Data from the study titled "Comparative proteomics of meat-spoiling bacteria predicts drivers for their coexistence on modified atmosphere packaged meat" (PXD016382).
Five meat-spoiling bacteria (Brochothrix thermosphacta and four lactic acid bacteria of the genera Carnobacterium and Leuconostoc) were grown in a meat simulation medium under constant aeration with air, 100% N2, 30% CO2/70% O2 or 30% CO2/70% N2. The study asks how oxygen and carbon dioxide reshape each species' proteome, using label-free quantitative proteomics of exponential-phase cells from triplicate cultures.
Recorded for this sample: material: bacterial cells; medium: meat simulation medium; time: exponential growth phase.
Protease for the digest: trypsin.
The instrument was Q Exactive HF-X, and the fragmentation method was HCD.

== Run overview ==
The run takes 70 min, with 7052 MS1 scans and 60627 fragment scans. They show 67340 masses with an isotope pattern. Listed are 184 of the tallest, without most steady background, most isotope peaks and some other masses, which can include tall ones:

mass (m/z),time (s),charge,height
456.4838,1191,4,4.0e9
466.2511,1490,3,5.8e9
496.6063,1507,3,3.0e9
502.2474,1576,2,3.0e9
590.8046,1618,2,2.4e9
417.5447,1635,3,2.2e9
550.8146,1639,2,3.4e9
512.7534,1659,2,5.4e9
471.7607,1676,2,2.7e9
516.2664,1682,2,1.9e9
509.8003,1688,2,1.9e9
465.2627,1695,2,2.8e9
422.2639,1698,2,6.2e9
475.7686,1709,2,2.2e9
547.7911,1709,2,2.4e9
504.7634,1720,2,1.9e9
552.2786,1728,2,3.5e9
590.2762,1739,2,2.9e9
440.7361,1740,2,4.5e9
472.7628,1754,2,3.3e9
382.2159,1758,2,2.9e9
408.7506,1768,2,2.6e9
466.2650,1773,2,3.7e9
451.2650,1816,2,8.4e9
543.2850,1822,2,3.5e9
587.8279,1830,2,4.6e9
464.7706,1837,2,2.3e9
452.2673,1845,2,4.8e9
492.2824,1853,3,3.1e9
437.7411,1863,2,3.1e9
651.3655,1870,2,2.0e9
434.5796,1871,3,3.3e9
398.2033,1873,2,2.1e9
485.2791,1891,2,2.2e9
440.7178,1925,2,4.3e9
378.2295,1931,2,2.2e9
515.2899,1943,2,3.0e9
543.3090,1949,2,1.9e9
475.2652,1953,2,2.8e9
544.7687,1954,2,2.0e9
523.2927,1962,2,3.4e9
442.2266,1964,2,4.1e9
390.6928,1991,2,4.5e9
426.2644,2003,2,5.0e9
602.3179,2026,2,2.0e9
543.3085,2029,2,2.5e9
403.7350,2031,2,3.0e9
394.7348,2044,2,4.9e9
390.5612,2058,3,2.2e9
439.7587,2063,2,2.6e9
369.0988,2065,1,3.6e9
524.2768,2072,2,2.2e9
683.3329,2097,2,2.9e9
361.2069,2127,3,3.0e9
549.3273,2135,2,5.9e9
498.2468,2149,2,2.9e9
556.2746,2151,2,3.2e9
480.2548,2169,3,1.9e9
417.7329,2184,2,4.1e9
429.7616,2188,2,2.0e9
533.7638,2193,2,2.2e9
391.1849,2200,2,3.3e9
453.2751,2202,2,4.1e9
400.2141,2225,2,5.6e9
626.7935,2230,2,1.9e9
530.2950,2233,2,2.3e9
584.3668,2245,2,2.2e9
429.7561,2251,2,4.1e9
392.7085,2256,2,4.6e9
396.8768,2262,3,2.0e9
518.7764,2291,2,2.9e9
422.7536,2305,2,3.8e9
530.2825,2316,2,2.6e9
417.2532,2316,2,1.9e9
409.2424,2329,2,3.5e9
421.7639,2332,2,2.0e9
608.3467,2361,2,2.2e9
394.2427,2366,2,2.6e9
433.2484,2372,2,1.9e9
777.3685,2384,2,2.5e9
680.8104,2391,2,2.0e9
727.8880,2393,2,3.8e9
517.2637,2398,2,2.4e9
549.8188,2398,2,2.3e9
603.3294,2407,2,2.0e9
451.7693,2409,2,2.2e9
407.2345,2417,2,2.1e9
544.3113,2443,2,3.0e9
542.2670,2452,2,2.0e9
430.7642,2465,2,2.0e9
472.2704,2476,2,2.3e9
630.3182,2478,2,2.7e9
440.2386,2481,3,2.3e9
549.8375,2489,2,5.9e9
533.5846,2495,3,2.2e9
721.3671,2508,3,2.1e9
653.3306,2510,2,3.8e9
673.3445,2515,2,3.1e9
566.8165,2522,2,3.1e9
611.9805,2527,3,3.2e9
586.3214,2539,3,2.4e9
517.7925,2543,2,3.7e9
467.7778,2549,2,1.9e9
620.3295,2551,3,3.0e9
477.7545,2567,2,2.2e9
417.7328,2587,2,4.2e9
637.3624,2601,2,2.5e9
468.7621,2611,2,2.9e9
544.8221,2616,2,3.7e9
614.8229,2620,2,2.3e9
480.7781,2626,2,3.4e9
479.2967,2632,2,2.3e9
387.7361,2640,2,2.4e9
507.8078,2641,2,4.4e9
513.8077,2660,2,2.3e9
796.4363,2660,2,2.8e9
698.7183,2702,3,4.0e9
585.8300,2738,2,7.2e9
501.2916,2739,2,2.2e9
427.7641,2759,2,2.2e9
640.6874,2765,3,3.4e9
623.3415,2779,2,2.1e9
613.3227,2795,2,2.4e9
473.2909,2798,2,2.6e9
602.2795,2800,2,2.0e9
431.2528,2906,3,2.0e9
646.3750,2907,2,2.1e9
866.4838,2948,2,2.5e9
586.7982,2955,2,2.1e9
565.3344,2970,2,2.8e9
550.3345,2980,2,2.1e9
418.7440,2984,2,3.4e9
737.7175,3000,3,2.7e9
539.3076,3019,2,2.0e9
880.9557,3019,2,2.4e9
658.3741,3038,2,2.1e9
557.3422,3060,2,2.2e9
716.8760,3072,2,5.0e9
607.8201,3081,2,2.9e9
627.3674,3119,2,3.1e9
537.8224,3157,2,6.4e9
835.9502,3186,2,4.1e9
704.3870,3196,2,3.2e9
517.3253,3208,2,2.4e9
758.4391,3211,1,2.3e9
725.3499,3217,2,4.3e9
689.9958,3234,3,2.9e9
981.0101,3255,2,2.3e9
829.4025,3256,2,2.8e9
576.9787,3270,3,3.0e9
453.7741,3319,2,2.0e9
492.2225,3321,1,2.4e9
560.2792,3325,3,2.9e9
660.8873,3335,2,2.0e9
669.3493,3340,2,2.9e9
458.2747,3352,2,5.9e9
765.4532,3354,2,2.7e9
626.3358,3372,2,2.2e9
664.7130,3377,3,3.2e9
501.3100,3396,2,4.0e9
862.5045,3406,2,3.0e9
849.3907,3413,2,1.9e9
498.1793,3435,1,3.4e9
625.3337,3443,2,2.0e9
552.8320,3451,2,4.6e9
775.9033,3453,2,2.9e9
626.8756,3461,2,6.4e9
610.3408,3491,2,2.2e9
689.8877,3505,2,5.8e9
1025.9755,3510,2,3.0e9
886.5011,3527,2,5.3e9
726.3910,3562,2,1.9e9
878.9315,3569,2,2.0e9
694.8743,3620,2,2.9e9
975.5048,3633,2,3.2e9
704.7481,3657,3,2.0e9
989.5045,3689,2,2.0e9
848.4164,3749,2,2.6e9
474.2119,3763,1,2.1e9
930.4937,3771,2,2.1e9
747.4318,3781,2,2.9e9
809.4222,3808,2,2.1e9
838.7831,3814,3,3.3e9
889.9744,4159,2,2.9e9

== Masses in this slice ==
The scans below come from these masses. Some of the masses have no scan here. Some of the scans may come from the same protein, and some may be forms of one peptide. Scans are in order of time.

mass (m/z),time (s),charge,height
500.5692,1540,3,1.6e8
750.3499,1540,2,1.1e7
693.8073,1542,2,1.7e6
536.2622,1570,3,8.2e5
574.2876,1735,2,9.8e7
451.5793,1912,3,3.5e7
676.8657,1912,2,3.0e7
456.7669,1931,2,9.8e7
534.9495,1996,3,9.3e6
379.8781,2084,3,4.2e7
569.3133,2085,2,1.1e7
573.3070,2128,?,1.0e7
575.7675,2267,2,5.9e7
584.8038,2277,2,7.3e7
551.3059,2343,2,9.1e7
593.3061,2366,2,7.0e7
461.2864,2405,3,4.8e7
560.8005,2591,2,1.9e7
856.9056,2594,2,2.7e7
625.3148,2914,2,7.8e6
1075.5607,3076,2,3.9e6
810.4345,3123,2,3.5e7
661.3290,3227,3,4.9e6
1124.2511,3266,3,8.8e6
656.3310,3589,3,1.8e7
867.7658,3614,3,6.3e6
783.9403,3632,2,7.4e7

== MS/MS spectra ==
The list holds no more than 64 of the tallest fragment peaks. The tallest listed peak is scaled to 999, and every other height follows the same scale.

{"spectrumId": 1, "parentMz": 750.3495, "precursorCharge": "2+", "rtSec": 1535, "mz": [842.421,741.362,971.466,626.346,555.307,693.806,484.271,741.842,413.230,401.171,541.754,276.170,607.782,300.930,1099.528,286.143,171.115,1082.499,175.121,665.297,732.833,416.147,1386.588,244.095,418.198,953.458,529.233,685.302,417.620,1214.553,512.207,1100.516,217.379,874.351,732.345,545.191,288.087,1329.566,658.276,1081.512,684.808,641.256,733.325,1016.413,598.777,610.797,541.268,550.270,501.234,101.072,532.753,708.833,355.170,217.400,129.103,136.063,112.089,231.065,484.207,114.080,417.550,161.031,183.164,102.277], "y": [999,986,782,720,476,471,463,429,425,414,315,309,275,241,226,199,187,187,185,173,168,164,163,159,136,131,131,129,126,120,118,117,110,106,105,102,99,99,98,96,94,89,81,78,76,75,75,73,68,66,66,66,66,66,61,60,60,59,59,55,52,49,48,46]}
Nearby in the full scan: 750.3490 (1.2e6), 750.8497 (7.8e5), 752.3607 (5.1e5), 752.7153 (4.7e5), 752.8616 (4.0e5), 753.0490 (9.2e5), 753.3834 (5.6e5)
Peak labels: 175.12 -> y1; 276.17 -> y2; 413.23 -> y3; 484.27 -> y4; 555.31 -> y5; 626.35 -> y6; 842.42 -> y8; 971.47 -> y9; 1099.53 -> y10; 550.27 -> y10²⁺; 1214.55 -> y11; 607.78 -> y11²⁺; 1329.57 -> y12; 665.30 -> y12²⁺; 1386.59 -> y13; 693.81 -> y13²⁺; 171.12 -> b2; 286.14 -> b3; 401.17 -> b4; 529.23 -> b5; 658.28 -> b6; 874.35 -> b8; 953.46 -> y9-H2O; 1081.51 -> y10-H2O; 1082.50 -> y10-NH3; 541.27 -> y10-H2O²⁺; 541.75 -> y10-NH3²⁺; 598.78 -> y11-H2O²⁺; 684.81 -> y13-H2O²⁺; 512.21 -> b5-NH3; 641.26 -> b6-NH3; 501.23 -> a5; 741.84 -> prec-NH3²⁺; 231.07 -> int DD; 244.10 -> int DQ; 288.09 -> int GDD; 416.15 -> int GDDQ; 101.07 -> Imm-Q; 112.09 -> Imm-R-NH3
Rank 1: IGDDQETDAAAHTR
Match confidence: 0.99
Other contenders: none close
Source protein: AAA family ATPase (KII88_06725, A0AB35FZT0)

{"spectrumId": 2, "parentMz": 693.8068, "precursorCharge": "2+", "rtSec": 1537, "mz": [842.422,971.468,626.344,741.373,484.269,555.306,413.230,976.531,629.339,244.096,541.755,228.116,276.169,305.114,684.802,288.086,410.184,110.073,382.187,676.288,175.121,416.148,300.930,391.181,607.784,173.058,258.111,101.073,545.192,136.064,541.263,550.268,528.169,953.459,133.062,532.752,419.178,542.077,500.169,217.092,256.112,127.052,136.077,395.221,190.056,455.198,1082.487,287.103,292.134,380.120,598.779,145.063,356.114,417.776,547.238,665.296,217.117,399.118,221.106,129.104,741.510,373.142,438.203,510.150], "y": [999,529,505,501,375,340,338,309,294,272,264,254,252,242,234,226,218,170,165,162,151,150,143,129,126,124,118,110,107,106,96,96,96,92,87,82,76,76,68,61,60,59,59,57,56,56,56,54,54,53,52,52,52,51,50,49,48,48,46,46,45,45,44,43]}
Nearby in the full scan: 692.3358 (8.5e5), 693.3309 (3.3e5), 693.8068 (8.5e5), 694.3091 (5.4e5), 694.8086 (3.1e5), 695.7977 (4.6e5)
Against scan 1, this peptide measures about 113.09 Da lighter. The two peak together, so the shorter may have broken off the longer in the ion source. Shared peaks include that scan's y4, y5, y6, y8, y9, y10²⁺, y11²⁺ and y12²⁺. Shifted by that mass: scan 1's b3 to 173.06 (b2 here), b4 to 288.09 (b3 here), b5 to 416.15 (b4 here), b6 to 545.19 (b5 here).
Peak labels: 175.12 -> y1; 276.17 -> y2; 413.23 -> y3; 484.27 -> y4; 555.31 -> y5; 626.34 -> y6; 741.37 -> y7; 842.42 -> y8; 971.47 -> y9; 550.27 -> y10²⁺; 607.78 -> y11²⁺; 665.30 -> y12²⁺; 173.06 -> b2; 288.09 -> b3; 416.15 -> b4; 545.19 -> b5; 395.22 -> y3-H2O; 953.46 -> y9-H2O; 541.26 -> y10-H2O²⁺; 541.76 -> y10-NH3²⁺; 598.78 -> y11-H2O²⁺; 399.12 -> b4-NH3; 528.17 -> b5-NH3; 145.06 -> a2; 684.80 -> prec-H2O²⁺; 244.10 -> int DQ; 258.11 -> int QE; 373.14 -> int DQE; 101.07 -> Imm-Q; 110.07 -> Imm-H
Rank 1: GDDQETDAAAHTR
Match confidence: 0.99
Other contenders: none close
Source protein: AAA family ATPase (KII88_06725, A0AB35FZT0)

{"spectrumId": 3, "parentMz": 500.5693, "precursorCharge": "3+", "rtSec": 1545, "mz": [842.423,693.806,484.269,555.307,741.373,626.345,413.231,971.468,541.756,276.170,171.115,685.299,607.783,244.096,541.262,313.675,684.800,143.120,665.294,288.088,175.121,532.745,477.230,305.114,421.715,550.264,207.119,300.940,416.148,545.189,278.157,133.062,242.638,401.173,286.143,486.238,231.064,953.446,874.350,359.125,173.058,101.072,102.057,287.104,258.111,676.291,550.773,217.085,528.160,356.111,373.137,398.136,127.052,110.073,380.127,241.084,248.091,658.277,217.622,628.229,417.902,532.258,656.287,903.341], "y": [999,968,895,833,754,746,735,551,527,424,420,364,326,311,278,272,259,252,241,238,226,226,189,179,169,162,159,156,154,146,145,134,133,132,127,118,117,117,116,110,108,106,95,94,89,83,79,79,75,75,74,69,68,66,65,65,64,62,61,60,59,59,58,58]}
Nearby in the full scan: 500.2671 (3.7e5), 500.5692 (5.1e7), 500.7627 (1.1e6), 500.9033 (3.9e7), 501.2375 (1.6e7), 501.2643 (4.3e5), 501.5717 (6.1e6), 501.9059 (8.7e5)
The same neutral mass as scan 1, in a different charge state and at about the same time. The peaks in common include that scan's y5, y6, y8, y9, y10²⁺, y11²⁺, y12²⁺ and y13²⁺.
Peak labels: 175.12 -> y1; 276.17 -> y2; 413.23 -> y3; 207.12 -> y3²⁺; 484.27 -> y4; 242.64 -> y4²⁺; 555.31 -> y5; 278.16 -> y5²⁺; 626.35 -> y6; 313.68 -> y6²⁺; 741.37 -> y7; 842.42 -> y8; 421.72 -> y8²⁺; 971.47 -> y9; 486.24 -> y9²⁺; 550.26 -> y10²⁺; 607.78 -> y11²⁺; 665.29 -> y12²⁺; 693.81 -> y13²⁺; 171.12 -> b2; 286.14 -> b3; 401.17 -> b4; 658.28 -> b6; 874.35 -> b8; 477.23 -> y9-H2O²⁺; 541.26 -> y10-H2O²⁺; 541.76 -> y10-NH3²⁺; 656.29 -> y12-H2O²⁺; 684.80 -> y13-H2O²⁺; 685.30 -> y13-NH3²⁺; 143.12 -> a2; 173.06 -> int GD; 217.09 -> int TD; 231.06 -> int DD; 244.10 -> int DQ; 258.11 -> int QE; 288.09 -> int GDD; 359.13 -> int DDQ; 373.14 -> int DQE; 416.15 -> int GDDQ; 101.07 -> Imm-Q; 102.06 -> Imm-E; 110.07 -> Imm-H
Rank 1: IGDDQETDAAAHTR
Match confidence: 0.99
Other contenders: none close
Source protein: AAA family ATPase (KII88_06725, A0AB35FZT0)

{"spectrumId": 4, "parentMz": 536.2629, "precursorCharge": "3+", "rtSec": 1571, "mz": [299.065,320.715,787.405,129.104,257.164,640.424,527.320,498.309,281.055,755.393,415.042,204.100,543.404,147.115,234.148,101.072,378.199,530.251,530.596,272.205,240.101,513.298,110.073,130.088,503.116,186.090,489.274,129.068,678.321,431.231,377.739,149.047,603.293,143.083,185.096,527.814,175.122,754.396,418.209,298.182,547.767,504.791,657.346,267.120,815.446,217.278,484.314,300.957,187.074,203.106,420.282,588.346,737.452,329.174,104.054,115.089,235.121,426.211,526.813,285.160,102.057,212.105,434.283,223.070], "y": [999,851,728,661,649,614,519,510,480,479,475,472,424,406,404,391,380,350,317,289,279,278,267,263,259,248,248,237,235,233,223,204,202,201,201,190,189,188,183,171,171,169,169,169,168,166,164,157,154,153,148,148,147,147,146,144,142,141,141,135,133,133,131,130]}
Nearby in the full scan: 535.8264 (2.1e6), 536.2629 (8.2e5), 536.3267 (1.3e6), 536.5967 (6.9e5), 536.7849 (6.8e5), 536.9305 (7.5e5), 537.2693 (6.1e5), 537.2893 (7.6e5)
Peak labels: none
Rank 1: unknown

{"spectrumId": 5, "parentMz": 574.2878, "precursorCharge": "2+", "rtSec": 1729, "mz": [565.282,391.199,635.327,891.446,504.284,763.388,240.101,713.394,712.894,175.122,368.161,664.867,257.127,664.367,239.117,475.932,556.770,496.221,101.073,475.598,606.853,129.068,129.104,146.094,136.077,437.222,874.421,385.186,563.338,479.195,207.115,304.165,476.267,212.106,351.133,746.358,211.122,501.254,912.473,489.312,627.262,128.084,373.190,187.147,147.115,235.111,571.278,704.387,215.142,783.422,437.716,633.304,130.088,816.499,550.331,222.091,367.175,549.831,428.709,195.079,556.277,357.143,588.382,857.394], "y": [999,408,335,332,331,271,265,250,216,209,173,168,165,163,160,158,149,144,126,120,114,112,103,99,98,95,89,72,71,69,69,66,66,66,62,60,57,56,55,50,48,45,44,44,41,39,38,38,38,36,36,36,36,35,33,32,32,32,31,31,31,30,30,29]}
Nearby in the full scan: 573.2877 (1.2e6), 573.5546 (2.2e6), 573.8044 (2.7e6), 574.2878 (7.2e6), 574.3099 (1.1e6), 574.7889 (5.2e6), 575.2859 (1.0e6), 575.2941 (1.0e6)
Peak labels: 175.12 -> y1; 304.17 -> y2; 391.20 -> y3; 504.28 -> y4; 635.33 -> y5; 763.39 -> y6; 891.45 -> y7; 257.13 -> b2; 385.19 -> b3; 373.19 -> y3-H2O; 746.36 -> y6-NH3; 874.42 -> y7-NH3; 437.22 -> y7-H2O²⁺; 437.72 -> y7-NH3²⁺; 501.25 -> y8-H2O²⁺; 239.12 -> b2-H2O; 240.10 -> b2-NH3; 367.18 -> b3-H2O; 368.16 -> b3-NH3; 496.22 -> b4-NH3; 627.26 -> b5-NH3; 101.07 -> a1; 565.28 -> prec-H2O²⁺
Rank 1: QQQQMLSER
Match confidence: 0.99
Other contenders: none close
Source protein: AAA family ATPase (KII88_06725, A0AB35FZT0)

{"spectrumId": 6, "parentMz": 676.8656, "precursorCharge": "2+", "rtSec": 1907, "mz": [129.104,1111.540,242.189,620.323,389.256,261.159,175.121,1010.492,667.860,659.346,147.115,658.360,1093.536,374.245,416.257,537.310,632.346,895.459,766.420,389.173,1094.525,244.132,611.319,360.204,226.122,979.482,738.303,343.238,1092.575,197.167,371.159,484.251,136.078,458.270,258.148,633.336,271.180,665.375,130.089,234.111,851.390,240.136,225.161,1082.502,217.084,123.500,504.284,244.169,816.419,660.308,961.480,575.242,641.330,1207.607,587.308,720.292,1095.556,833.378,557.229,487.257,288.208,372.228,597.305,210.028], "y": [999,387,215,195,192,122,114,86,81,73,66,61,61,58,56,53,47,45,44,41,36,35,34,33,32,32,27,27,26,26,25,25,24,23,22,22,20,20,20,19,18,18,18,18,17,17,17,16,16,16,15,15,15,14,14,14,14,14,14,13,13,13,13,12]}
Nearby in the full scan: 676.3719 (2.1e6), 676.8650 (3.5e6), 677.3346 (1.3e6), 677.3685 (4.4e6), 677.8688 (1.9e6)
Peak labels: 147.12 -> y1; 261.16 -> y2; 374.25 -> y3; 537.31 -> y4; 665.38 -> y5; 766.42 -> y6; 895.46 -> y7; 1010.49 -> y8; 1111.54 -> y9; 620.32 -> y10²⁺; 242.19 -> b2; 343.24 -> b3; 458.27 -> b4; 587.31 -> b5; 816.42 -> b7; 979.48 -> b8; 1092.58 -> b9; 129.10 -> y1-H2O; 130.09 -> y1-NH3; 244.13 -> y2-NH3; 1093.54 -> y9-H2O; 611.32 -> y10-H2O²⁺; 225.16 -> b2-NH3; 961.48 -> b8-H2O; 667.86 -> prec-H2O²⁺; 217.08 -> int TD; 136.08 -> Imm-Y
Rank 1: IKTDETQYLNK
Match confidence: 0.99
Other contenders: none close
Source protein: AAA family ATPase (KII88_06725, A0AB35FZT0)

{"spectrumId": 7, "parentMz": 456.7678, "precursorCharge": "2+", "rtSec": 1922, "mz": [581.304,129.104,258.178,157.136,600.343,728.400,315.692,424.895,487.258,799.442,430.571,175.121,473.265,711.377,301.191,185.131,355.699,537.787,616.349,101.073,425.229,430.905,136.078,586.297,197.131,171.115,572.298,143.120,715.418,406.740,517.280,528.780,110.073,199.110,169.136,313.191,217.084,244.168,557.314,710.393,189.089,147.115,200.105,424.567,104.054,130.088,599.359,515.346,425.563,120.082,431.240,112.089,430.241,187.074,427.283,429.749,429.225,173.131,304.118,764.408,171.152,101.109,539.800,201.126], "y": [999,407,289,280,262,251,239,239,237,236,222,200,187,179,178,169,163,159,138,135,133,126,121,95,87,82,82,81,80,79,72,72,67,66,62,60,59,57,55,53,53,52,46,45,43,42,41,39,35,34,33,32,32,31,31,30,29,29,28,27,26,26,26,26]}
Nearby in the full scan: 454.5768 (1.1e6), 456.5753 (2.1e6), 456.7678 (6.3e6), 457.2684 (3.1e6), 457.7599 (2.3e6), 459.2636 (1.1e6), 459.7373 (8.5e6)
Peak labels: 147.12 -> y1; 244.17 -> y2; 301.19 -> y3; 487.26 -> y5; 600.34 -> y6; 728.40 -> y7; 799.44 -> y8; 185.13 -> b2; 313.19 -> b3; 129.10 -> y1-H2O; 130.09 -> y1-NH3; 710.39 -> y7-H2O; 711.38 -> y7-NH3; 355.70 -> y7-H2O²⁺; 157.14 -> a2; 101.07 -> Imm-Q; 101.11 -> Imm-K
Rank 1: LAQLGEGPK
Match confidence: 0.99
Other contenders: none close
Source protein: AAA family ATPase (KII88_06725, A0AB35FZT0)

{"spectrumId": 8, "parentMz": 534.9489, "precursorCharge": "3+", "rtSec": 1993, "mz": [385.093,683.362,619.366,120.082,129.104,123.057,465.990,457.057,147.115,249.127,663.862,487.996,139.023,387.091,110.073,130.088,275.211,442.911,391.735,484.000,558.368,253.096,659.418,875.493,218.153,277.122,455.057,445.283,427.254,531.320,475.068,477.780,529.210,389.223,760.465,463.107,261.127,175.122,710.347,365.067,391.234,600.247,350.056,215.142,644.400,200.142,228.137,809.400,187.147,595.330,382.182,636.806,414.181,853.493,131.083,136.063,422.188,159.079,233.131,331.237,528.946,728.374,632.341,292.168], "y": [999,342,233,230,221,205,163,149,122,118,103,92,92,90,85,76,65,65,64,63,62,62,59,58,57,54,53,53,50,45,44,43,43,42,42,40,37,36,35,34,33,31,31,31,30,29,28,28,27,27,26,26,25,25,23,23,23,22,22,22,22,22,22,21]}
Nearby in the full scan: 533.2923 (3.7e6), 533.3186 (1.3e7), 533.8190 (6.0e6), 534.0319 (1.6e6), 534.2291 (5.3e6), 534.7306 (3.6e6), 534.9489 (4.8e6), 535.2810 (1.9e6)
Peak labels: 147.12 -> y1; 218.15 -> y2; 331.24 -> y3; 445.28 -> y4; 558.37 -> y5; 659.42 -> y6; 760.47 -> y7; 875.49 -> y8; 595.33 -> y11²⁺; 663.86 -> y12²⁺; 442.91 -> y12³⁺; 277.12 -> b2; 414.18 -> b3; 529.21 -> b4; 600.25 -> b5; 422.19 -> b7²⁺; 636.81 -> b11²⁺; 129.10 -> y1-H2O; 130.09 -> y1-NH3; 200.14 -> y2-H2O; 249.13 -> a2; 528.95 -> prec-H2O³⁺; 110.07 -> Imm-H; 120.08 -> Imm-F
Rank 1: FEHDAKDTTINLAK
Match confidence: 0.99
Other contenders: none close
Source protein: AAA family ATPase (KII88_06725, A0AB35FZT0)

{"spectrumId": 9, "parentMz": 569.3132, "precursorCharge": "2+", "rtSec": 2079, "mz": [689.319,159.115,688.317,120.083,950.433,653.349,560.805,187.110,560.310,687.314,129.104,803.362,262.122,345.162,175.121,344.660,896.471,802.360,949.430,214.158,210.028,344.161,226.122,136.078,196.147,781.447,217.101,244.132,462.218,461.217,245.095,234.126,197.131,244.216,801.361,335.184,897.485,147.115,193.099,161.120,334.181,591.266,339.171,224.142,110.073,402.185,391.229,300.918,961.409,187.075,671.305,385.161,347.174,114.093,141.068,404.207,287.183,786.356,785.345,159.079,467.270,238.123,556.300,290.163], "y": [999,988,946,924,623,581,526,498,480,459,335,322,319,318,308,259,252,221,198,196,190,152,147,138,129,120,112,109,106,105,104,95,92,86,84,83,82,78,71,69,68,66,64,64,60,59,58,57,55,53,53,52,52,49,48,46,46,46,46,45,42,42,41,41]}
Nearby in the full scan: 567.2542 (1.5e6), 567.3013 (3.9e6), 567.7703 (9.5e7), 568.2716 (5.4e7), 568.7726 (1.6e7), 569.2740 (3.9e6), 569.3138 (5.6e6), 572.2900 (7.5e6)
Peak labels: 175.12 -> y1; 556.30 -> y4; 653.35 -> y5; 781.45 -> y6; 391.23 -> y6²⁺; 896.47 -> y7; 224.14 -> b2-H2O; 339.17 -> b3-H2O; 467.27 -> b4-H2O; 214.16 -> a2; 560.31 -> prec-H2O²⁺; 560.81 -> prec-NH3²⁺; 120.08 -> Imm-F; 136.08 -> Imm-Y
Rank 1: QIDKPYFAR
Match confidence: 0.99
Other contenders: none close
Source protein: AAA family ATPase (KII88_06725, A0AB35FZT0)
Further peaks fit a co-eluting peptide: SVFNPENGDR (2+), giving 187.11 -> b2; 334.18 -> b3; 347.17 -> y3; 461.22 -> y4; 687.31 -> y6; 801.36 -> y7

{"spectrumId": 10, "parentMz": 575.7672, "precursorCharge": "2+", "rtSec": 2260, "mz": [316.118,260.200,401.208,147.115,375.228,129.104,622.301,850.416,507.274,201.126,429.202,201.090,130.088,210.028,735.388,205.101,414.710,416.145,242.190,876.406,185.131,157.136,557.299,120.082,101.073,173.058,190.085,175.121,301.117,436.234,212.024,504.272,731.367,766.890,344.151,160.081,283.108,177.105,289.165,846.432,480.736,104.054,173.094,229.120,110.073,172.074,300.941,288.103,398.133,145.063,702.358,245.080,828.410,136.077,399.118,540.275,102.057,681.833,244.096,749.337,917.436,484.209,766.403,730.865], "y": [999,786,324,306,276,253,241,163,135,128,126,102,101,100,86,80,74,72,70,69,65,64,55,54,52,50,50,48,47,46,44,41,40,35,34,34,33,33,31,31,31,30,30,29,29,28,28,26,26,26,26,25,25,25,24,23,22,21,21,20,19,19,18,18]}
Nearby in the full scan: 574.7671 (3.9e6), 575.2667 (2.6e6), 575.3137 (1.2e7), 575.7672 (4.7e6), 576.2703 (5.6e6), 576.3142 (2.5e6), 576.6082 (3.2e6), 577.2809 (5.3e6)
Peak labels: 175.12 -> y1; 289.17 -> y2; 436.23 -> y3; 507.27 -> y4; 622.30 -> y5; 735.39 -> y6; 850.42 -> y7; 173.06 -> b2; 301.12 -> b3; 416.15 -> b4; 480.74 -> y8-H2O²⁺; 283.11 -> b3-H2O; 398.13 -> b4-H2O; 399.12 -> b4-NH3; 145.06 -> a2; 101.07 -> Imm-Q; 120.08 -> Imm-F
Rank 1: DGQDIDAFNR
Match confidence: 0.99
Other contenders: none close
Source protein: AAA family ATPase (KII88_06725, A0AB35FZT0)

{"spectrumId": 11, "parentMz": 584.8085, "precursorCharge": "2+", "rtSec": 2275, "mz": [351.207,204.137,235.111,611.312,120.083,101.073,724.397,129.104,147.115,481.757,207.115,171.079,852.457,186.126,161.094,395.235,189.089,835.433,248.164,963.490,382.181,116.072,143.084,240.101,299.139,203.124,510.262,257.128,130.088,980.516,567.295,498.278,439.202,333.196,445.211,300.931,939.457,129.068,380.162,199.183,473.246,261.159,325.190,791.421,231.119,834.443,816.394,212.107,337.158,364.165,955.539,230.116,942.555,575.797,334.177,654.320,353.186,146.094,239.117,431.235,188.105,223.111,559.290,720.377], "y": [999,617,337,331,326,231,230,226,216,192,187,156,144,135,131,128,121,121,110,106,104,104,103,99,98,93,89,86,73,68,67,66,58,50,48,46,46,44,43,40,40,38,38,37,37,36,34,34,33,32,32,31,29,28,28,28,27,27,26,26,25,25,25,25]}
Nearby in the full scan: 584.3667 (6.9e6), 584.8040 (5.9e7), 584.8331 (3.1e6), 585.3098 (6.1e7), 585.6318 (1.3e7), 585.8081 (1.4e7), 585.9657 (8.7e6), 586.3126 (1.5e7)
Peak labels: 147.12 -> y1; 248.16 -> y2; 395.24 -> y3; 510.26 -> y4; 611.31 -> y5; 724.40 -> y6; 852.46 -> y7; 980.52 -> y8; 189.09 -> b2; 445.21 -> b4; 129.10 -> y1-H2O; 130.09 -> y1-NH3; 834.44 -> y7-H2O; 835.43 -> y7-NH3; 963.49 -> y8-NH3; 481.76 -> y8-H2O²⁺; 171.08 -> b2-H2O; 299.14 -> b3-H2O; 161.09 -> a2; 575.80 -> prec-H2O²⁺; 101.07 -> Imm-Q; 120.08 -> Imm-F
Rank 1: STQQITDFTK
Match confidence: 0.90
Other contenders: none close
Source protein: AAA family ATPase (KII88_06725, A0AB35FZT0)

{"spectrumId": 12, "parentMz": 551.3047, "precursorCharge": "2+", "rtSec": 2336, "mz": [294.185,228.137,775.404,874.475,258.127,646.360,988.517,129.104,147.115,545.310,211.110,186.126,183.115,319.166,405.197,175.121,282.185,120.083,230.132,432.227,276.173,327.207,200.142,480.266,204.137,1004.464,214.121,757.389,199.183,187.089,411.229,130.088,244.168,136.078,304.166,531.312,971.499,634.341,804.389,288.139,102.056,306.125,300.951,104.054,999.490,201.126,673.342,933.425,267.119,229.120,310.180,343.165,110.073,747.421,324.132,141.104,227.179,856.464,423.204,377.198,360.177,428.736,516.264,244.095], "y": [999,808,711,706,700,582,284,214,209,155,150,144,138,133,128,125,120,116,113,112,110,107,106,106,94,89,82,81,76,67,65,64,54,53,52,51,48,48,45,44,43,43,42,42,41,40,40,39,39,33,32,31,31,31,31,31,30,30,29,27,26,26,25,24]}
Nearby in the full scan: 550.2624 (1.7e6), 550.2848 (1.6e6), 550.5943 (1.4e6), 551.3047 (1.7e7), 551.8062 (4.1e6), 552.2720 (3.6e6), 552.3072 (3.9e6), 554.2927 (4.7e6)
Peak labels: 175.12 -> y1; 304.17 -> y2; 432.23 -> y3; 545.31 -> y4; 646.36 -> y5; 775.40 -> y6; 874.48 -> y7; 988.52 -> y8; 228.14 -> b2; 327.21 -> b3; 757.39 -> y6-H2O; 856.46 -> y7-H2O; 428.74 -> y7-H2O²⁺; 971.50 -> y8-NH3; 211.11 -> b2-NH3; 310.18 -> b3-NH3; 200.14 -> a2; 186.13 -> int NV-CO; 201.13 -> int VE-CO; 214.12 -> int NV; 229.12 -> int VE; 343.17 -> int NVE; 102.06 -> Imm-E
Rank 1: INVETLQER
Match confidence: 0.99
Other contenders: none close
Source protein: AAA family ATPase (KII88_06725, A0AB35FZT0)

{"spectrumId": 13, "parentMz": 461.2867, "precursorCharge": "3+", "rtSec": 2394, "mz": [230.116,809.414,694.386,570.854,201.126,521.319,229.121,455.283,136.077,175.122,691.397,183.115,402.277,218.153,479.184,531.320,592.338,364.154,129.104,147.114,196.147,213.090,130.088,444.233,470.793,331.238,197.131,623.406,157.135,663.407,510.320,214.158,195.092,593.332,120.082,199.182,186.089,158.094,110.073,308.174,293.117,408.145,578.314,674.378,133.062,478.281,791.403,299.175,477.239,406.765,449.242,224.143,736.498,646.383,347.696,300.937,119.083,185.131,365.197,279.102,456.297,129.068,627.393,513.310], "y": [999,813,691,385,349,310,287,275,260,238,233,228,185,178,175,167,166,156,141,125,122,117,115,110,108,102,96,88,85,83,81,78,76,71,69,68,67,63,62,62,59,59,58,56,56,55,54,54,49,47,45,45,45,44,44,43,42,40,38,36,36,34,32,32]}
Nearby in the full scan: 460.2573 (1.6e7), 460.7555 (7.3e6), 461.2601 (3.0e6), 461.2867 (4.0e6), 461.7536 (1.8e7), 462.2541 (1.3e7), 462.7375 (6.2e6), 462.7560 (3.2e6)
Peak labels: 175.12 -> y1; 456.30 -> y4; 406.77 -> y7²⁺; 470.79 -> y8²⁺; 521.32 -> y9²⁺; 570.85 -> y10²⁺; 627.39 -> y11²⁺; 158.09 -> y1-NH3; 224.14 -> b2-H2O; 214.16 -> a2; 455.28 -> prec-H2O³⁺
Rank 1: QIVTQSLRPLAR
Match confidence: 0.99
Other contenders: none close
Source protein: AAA family ATPase (KII88_06725, A0AB35FZT0)
Further peaks fit a co-eluting peptide: LDYEAIAK (2+), giving 147.11 -> y1; 218.15 -> y2; 229.12 -> b2; 331.24 -> y3; 402.28 -> y4; 531.32 -> y5; 694.39 -> y6; 809.41 -> y7

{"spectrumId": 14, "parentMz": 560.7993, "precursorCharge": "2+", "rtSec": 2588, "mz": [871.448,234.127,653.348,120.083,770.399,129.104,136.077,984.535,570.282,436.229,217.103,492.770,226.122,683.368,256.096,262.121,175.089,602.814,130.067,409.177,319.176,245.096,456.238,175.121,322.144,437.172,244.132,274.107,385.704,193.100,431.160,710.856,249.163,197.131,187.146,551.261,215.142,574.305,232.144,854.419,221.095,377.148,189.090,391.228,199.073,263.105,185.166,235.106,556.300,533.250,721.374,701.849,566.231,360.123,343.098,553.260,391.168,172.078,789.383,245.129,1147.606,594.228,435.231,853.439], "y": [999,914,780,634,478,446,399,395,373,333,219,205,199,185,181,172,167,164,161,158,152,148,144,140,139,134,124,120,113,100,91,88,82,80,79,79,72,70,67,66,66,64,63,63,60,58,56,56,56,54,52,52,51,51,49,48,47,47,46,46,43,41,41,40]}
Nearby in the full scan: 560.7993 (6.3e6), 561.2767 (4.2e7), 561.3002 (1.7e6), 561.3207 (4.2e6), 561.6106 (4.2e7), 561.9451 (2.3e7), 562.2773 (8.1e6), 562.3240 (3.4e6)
Compared with scan 9, the neutral mass is about 17.03 Da lighter. The peaks in common include scan 9's y1, y5 and y6²⁺.
Peak labels: 175.12 -> y1; 653.35 -> y5; 391.23 -> y6²⁺; 322.14 -> b3-H2O; 197.13 -> a2; 120.08 -> Imm-F; 136.08 -> Imm-Y
Rank 1: (-17.03)-QIDKPYFAR
Match confidence: 0.90
Other contenders: none close
Source protein: AAA family ATPase (KII88_06725, A0AB35FZT0)

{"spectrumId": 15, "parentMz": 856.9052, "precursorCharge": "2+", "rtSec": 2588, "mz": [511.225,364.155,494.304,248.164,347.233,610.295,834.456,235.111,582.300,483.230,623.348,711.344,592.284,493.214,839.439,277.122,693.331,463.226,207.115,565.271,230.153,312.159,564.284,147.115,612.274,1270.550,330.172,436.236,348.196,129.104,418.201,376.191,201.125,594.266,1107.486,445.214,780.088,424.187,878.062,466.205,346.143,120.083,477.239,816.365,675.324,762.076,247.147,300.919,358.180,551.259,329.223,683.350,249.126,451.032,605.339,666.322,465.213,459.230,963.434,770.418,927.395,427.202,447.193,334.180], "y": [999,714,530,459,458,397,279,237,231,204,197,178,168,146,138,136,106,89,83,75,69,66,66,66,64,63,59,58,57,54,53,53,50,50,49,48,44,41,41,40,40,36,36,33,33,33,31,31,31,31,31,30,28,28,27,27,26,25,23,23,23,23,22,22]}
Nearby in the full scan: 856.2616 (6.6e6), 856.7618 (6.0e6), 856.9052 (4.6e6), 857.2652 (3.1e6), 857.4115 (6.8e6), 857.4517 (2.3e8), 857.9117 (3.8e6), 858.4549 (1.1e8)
Peak labels: 147.12 -> y1; 816.37 -> y6; 1107.49 -> y8; 1270.55 -> y9; 201.13 -> b2; 330.17 -> b3; 129.10 -> y1-H2O; 927.40 -> y7-NH3; 312.16 -> b3-H2O
Rank 1: ISEIYYQYNDNYK
Match confidence: 0.90
Other contenders: none close
Source protein: AAA family ATPase (KII88_06725, A0AB35FZT0)

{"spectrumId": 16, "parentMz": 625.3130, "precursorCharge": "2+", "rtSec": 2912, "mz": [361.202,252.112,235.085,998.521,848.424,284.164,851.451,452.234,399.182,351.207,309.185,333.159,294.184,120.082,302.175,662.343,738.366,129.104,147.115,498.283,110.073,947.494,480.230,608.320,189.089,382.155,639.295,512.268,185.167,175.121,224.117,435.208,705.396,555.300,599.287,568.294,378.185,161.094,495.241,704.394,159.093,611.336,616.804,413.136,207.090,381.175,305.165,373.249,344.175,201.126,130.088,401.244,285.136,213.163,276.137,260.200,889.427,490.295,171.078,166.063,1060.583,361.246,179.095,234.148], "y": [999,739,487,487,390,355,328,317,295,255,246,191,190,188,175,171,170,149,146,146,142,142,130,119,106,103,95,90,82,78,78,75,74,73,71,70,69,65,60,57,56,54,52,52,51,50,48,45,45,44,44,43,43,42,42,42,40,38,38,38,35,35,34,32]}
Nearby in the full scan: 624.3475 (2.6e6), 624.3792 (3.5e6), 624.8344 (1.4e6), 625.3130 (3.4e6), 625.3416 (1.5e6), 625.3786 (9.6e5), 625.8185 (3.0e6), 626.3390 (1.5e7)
Peak labels: 175.12 -> y1; 361.20 -> y2; 639.30 -> y4; 738.37 -> y5; 851.45 -> y6; 998.52 -> y7; 568.29 -> y8²⁺; 252.11 -> b2; 399.18 -> b3; 512.27 -> b4; 611.34 -> b5; 889.43 -> b7; 344.18 -> y2-NH3; 235.09 -> b2-NH3; 381.18 -> b3-H2O; 382.16 -> b3-NH3; 495.24 -> b4-NH3; 224.12 -> a2; 616.80 -> prec-NH3²⁺; 185.17 -> int LV-CO; 213.16 -> int LV; 285.14 -> int HF; 110.07 -> Imm-H; 120.08 -> Imm-F; 159.09 -> Imm-W
Rank 1: NHFLVYDWR
Match confidence: 0.90
Other contenders: none close
Source protein: AAA family ATPase (KII88_06725, A0AB35FZT0)
Further peaks fit a co-eluting peptide: TSLVWGDETIK (2+), giving 147.12 -> y1; 189.09 -> b2; 260.20 -> y2; 302.18 -> b3; 361.25 -> y3; 401.24 -> b4; 490.30 -> y4; 662.34 -> y6; 848.42 -> y7; 947.49 -> y8; 1060.58 -> y9

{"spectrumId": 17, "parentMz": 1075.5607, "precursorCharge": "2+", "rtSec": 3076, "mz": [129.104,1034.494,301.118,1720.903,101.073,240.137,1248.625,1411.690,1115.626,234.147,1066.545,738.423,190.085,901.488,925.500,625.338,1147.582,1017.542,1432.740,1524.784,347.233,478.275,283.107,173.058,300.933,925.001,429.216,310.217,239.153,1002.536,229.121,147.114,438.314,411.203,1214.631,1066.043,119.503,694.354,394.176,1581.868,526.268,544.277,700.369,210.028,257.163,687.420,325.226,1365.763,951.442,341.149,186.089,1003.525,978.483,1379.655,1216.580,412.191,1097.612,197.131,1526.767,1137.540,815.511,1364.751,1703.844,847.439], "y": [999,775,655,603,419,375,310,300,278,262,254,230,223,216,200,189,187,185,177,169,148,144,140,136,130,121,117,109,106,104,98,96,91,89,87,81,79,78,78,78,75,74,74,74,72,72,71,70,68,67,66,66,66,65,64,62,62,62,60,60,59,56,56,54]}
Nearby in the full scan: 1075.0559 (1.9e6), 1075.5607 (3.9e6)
Peak labels: 147.11 -> y1; 234.15 -> y2; 347.23 -> y3; 478.28 -> y4; 694.35 -> y6; 1034.49 -> y9; 1147.58 -> y10; 1248.63 -> y11; 1411.69 -> y12; 1524.78 -> y13; 1720.90 -> y15; 925.00 -> y16²⁺; 1017.54 -> y18²⁺; 173.06 -> b2; 301.12 -> b3; 429.22 -> b4; 526.27 -> b5; 625.34 -> b6; 738.42 -> b7; 901.49 -> b8; 1002.54 -> b9; 1115.63 -> b10; 129.10 -> y1-H2O; 283.11 -> b3-H2O; 411.20 -> b4-H2O; 412.19 -> b4-NH3; 1097.61 -> b10-H2O; 1066.04 -> prec-H2O²⁺; 1066.55 -> prec-NH3²⁺; 186.09 -> int GQ; 197.13 -> int PV; 257.16 -> int QK; 310.22 -> int PVL; 325.23 -> int KPV; 341.15 -> int PNE; 438.31 -> int KPVL; 687.42 -> int PVLYTL; 101.07 -> Imm-Q; 925.50 -> y16²⁺ isotope
Rank 1: DGQKPVLYTLPNESEMLSK picked at isotope +1
Match confidence: 0.99
Other contenders: none close
Source protein: AAA family ATPase (KII88_06725, A0AB35FZT0)

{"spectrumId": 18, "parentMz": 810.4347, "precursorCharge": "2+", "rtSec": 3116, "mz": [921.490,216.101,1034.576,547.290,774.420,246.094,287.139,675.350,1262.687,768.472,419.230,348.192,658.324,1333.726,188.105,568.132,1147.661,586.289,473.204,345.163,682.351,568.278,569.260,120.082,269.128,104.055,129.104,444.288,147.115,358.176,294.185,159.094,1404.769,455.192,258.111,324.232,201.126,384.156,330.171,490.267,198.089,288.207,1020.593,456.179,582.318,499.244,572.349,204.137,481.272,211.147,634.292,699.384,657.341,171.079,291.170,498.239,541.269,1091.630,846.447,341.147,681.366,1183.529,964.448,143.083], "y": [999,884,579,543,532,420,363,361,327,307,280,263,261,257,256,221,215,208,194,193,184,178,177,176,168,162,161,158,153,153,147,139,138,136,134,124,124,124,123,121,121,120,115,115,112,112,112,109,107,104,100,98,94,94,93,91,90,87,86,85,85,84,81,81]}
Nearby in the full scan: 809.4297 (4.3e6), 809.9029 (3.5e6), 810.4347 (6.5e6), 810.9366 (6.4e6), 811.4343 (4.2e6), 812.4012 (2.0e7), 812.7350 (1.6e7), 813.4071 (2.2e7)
Peak labels: 147.12 -> y1; 204.14 -> y2; 291.17 -> y3; 348.19 -> y4; 419.23 -> y5; 490.27 -> y6; 547.29 -> y7; 675.35 -> y8; 774.42 -> y9; 921.49 -> y10; 1034.58 -> y11; 1147.66 -> y12; 1262.69 -> y13; 1333.73 -> y14; 1404.77 -> y15; 216.10 -> b2; 287.14 -> b3; 358.18 -> b4; 473.20 -> b5; 586.29 -> b6; 846.45 -> b8; 129.10 -> y1-H2O; 657.34 -> y8-H2O; 658.32 -> y8-NH3; 198.09 -> b2-H2O; 269.13 -> b3-H2O; 341.15 -> b4-NH3; 455.19 -> b5-H2O; 456.18 -> b5-NH3; 568.28 -> b6-H2O; 569.26 -> b6-NH3; 681.37 -> b7-H2O; 682.35 -> b7-NH3; 188.11 -> a2; 143.08 -> int AA; 258.11 -> int AAD; 120.08 -> Imm-F
Rank 1: NTAADLLFVQGAAGSGK
Match confidence: 0.99
Other contenders: none close
Source protein: AAA family ATPase (KII88_06725, A0AB35FZT0)

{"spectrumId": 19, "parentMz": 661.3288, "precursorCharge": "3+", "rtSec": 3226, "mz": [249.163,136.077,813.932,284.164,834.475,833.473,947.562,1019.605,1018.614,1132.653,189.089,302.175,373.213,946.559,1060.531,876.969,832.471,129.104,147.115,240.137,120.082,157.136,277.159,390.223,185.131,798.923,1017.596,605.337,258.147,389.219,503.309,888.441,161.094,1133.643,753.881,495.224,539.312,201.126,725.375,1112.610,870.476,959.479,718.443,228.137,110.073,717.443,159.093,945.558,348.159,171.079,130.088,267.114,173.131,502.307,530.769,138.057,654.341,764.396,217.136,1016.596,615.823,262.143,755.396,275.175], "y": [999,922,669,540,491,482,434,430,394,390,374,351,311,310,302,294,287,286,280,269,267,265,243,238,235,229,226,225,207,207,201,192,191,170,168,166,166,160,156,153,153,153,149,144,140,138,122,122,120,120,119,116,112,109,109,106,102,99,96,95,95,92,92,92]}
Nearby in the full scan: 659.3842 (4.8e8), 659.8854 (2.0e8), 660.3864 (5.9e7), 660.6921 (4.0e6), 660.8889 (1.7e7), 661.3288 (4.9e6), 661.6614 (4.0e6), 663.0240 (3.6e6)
Peak labels: 539.31 -> y4; 654.34 -> y5; 725.38 -> y6; 888.44 -> y7; 959.48 -> y8; 1060.53 -> y9; 530.77 -> y9²⁺; 615.82 -> y11²⁺; 753.88 -> y13²⁺; 258.15 -> b3; 240.14 -> b3-H2O; 348.16 -> int FEA; 110.07 -> Imm-H; 120.08 -> Imm-F; 136.08 -> Imm-Y
Rank 1: GSLAM(+15.99)FEAVTAYADHLNR
Match confidence: 0.99
Other contenders: none close
Source protein: AAA family ATPase (KII88_06725, A0AB35FZT0)

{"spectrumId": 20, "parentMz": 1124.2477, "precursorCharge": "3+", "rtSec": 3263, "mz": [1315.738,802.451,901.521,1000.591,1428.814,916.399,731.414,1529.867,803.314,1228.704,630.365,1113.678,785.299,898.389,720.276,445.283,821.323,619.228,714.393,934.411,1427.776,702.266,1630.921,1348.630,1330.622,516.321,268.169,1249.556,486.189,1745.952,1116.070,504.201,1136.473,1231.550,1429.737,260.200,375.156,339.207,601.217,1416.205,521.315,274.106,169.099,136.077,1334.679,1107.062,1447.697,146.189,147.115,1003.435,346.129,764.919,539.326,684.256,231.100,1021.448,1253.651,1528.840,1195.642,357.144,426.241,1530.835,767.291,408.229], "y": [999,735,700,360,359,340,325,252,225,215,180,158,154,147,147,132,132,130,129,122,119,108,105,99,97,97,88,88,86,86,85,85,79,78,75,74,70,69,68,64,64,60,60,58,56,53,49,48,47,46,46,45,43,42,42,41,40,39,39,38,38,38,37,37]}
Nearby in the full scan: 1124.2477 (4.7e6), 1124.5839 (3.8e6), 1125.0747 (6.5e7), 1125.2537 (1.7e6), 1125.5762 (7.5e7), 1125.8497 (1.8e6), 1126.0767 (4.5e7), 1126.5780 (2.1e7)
Peak labels: 1427.78 -> y13; 714.39 -> y13²⁺; 1528.84 -> y14; 764.92 -> y14²⁺; 1195.64 -> y23²⁺; 1334.68 -> y25²⁺; 1416.21 -> y26²⁺; 169.10 -> b2; 268.17 -> b3; 339.21 -> b4; 426.24 -> b5; 539.33 -> b6; 408.23 -> b5-H2O; 521.32 -> b6-H2O; 136.08 -> Imm-Y
Rank 1: APVASIYYDGGIGDVSYLTPDGTQQANVTLKR picked at isotope +1
Match confidence: 0.90
Other contenders: none close
Source protein: AAA family ATPase (KII88_06725, A0AB35FZT0)

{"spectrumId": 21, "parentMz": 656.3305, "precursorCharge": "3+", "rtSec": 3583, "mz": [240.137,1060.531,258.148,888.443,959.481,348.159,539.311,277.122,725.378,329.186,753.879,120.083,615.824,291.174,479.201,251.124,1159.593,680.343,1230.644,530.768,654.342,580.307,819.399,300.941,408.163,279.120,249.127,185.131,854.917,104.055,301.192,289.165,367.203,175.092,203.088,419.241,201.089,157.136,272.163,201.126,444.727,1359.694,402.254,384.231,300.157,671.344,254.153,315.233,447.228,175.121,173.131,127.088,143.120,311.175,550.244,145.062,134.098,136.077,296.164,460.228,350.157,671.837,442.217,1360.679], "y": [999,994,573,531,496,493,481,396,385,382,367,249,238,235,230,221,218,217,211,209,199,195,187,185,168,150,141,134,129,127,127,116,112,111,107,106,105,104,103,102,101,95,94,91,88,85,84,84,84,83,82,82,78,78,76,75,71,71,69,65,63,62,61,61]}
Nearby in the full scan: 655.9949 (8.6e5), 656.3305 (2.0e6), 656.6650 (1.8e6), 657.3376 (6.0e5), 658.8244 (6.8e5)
Peak labels: 175.12 -> y1; 289.17 -> y2; 402.25 -> y3; 539.31 -> y4; 654.34 -> y5; 725.38 -> y6; 888.44 -> y7; 444.73 -> y7²⁺; 959.48 -> y8; 1060.53 -> y9; 530.77 -> y9²⁺; 1159.59 -> y10; 580.31 -> y10²⁺; 1230.64 -> y11; 615.82 -> y11²⁺; 1359.69 -> y12; 680.34 -> y12²⁺; 753.88 -> y13²⁺; 819.40 -> y14²⁺; 854.92 -> y15²⁺; 145.06 -> b2; 258.15 -> b3; 329.19 -> b4; 460.23 -> b5; 671.34 -> y12-H2O²⁺; 671.84 -> y12-NH3²⁺; 240.14 -> b3-H2O; 311.18 -> b4-H2O; 442.22 -> b5-H2O; 301.19 -> a4; 157.14 -> int LA-CO; 173.13 -> int SL-CO; 175.09 -> int AM-CO; 185.13 -> int LA; 201.09 -> int EA; 201.13 -> int SL; 203.09 -> int AM; 249.13 -> int FE-CO; 251.12 -> int MF-CO; 254.15 -> int SLA-H2O; 272.16 -> int SLA; 277.12 -> int FE; 279.12 -> int MF; 300.16 -> int EAV; 348.16 -> int FEA; 350.16 -> int AMF; 408.16 -> int MFE; 447.23 -> int FEAV; 479.20 -> int AMFE; 104.06 -> Imm-M; 120.08 -> Imm-F; 136.08 -> Imm-Y
Rank 1: GSLAMFEAVTAYADHLNR picked at isotope +1
Match confidence: 0.99
Other contenders: none close
Source protein: AAA family ATPase (KII88_06725, A0AB35FZT0)

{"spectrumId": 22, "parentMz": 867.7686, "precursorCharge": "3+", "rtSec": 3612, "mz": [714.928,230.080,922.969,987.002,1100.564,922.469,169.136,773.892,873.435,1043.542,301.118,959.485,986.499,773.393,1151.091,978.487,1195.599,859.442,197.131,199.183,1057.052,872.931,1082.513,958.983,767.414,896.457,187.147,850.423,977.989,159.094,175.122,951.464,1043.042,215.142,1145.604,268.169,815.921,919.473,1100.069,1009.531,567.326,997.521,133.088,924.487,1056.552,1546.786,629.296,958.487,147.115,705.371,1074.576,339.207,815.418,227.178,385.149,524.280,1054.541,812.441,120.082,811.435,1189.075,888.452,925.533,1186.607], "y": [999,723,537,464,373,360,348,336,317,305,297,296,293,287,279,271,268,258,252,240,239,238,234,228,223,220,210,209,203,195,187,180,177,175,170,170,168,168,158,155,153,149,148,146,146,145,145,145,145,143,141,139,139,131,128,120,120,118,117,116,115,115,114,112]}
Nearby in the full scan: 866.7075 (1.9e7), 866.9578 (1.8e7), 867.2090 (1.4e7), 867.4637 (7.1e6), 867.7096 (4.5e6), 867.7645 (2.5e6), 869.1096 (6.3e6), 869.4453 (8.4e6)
Peak labels: 147.12 -> y1; 1195.60 -> y10; 815.42 -> y14²⁺; 872.93 -> y15²⁺; 922.47 -> y16²⁺; 986.50 -> y17²⁺; 1043.04 -> y18²⁺; 1100.07 -> y19²⁺; 230.08 -> b2; 301.12 -> b3; 629.30 -> b6; 977.99 -> y17-NH3²⁺; 120.08 -> Imm-F; 815.92 -> y14²⁺ isotope; 873.44 -> y15²⁺ isotope; 922.97 -> y16²⁺ isotope; 978.49 -> y17-NH3²⁺ isotope; 987.00 -> y17²⁺ isotope; 1043.54 -> y18²⁺ isotope; 1100.56 -> y19²⁺ isotope
Rank 1: DNATNLQVDFSSLFDSERVESVK picked at isotope +1
Match confidence: 0.80
Other contenders: another sequence or form 0.20
Source protein: AAA family ATPase (KII88_06725, A0AB35FZT0), if the peptide is right

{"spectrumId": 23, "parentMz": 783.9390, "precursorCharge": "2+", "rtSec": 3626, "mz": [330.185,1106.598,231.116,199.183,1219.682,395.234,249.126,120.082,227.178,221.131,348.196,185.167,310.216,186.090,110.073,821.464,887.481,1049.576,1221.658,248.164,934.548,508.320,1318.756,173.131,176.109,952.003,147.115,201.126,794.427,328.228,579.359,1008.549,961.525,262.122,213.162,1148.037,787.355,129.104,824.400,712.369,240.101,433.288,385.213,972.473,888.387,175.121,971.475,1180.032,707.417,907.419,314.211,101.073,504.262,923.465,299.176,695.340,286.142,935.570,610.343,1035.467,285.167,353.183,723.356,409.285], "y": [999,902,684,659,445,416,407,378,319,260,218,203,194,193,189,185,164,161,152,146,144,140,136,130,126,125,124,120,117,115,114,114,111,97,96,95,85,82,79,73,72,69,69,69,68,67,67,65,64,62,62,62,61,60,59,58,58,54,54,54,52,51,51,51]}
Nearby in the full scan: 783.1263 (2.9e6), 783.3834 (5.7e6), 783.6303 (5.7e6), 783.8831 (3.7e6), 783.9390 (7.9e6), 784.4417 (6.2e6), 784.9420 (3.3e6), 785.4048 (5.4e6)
Peak labels: 147.12 -> y1; 248.16 -> y2; 395.23 -> y3; 508.32 -> y4; 579.36 -> y5; 707.42 -> y6; 821.46 -> y7; 934.55 -> y8; 1049.58 -> y9; 1106.60 -> y10; 1219.68 -> y11; 610.34 -> y11²⁺; 1318.76 -> y12; 249.13 -> b2; 348.20 -> b3; 129.10 -> y1-H2O; 231.12 -> b2-H2O; 330.19 -> b3-H2O; 221.13 -> a2; 173.13 -> int TV-CO; 185.17 -> int VL-CO; 201.13 -> int TV; 213.16 -> int VL; 286.14 -> int LGD; 314.21 -> int TVL; 385.21 -> int VLGD; 101.07 -> Imm-Q; 120.08 -> Imm-F
Rank 1: FTVLGDLNQAIFTK
Match confidence: 0.99
Other contenders: none close
Source protein: AAA family ATPase (KII88_06725, A0AB35FZT0)

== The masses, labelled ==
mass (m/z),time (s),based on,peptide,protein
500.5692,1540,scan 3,IGDDQETDAAAHTR,AAA family ATPase (A0AB35FZT0)
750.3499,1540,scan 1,IGDDQETDAAAHTR,AAA family ATPase (A0AB35FZT0)
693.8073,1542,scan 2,GDDQETDAAAHTR,AAA family ATPase (A0AB35FZT0)
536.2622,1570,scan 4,not assigned,-
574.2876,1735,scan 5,QQQQMLSER,AAA family ATPase (A0AB35FZT0)
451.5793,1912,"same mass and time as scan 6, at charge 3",IKTDETQYLNK,AAA family ATPase (A0AB35FZT0)
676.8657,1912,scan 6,IKTDETQYLNK,AAA family ATPase (A0AB35FZT0)
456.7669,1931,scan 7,LAQLGEGPK,AAA family ATPase (A0AB35FZT0)
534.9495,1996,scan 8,FEHDAKDTTINLAK,AAA family ATPase (A0AB35FZT0)
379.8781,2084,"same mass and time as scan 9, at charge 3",QIDKPYFAR,AAA family ATPase (A0AB35FZT0)
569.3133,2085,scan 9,QIDKPYFAR,AAA family ATPase (A0AB35FZT0)
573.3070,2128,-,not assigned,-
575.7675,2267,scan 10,DGQDIDAFNR,AAA family ATPase (A0AB35FZT0)
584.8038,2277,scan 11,STQQITDFTK,AAA family ATPase (A0AB35FZT0)
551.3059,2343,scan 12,INVETLQER,AAA family ATPase (A0AB35FZT0)
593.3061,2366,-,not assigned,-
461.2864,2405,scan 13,QIVTQSLRPLAR,AAA family ATPase (A0AB35FZT0)
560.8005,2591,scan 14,(-17.03)-QIDKPYFAR,AAA family ATPase (A0AB35FZT0)
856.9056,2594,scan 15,ISEIYYQYNDNYK,AAA family ATPase (A0AB35FZT0)
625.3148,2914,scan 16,NHFLVYDWR,AAA family ATPase (A0AB35FZT0)
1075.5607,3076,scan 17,DGQKPVLYTLPNESEMLSK picked at isotope +1,AAA family ATPase (A0AB35FZT0)
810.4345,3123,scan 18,NTAADLLFVQGAAGSGK,AAA family ATPase (A0AB35FZT0)
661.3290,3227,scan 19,GSLAM(+15.99)FEAVTAYADHLNR,AAA family ATPase (A0AB35FZT0)
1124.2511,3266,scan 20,APVASIYYDGGIGDVSYLTPDGTQQANVTLKR picked at isotope +1,AAA family ATPase (A0AB35FZT0)
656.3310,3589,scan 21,GSLAMFEAVTAYADHLNR picked at isotope +1,AAA family ATPase (A0AB35FZT0)
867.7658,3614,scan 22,DNATNLQVDFSSLFDSERVESVK picked at isotope +1 (uncertain),"AAA family ATPase (A0AB35FZT0), if the peptide is right"
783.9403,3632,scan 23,FTVLGDLNQAIFTK,AAA family ATPase (A0AB35FZT0)

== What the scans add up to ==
- Scans 1, 2, 3, 5, 6, 7, 8, 9, 10, 11, 12, 13, 14, 15, 16, 17, 18, 19, 20, 21 and 23: 18 peptides of AAA family ATPase (KII88_06725, A0AB35FZT0). These scans cover residues 5-15, 67-75, 92-100, 128-168, 221-237, 302-342, 363-375, 427-449, 466-477, 582-595, 625-634 and 639-667 of its 789 residues. Scan 22 may belong here too.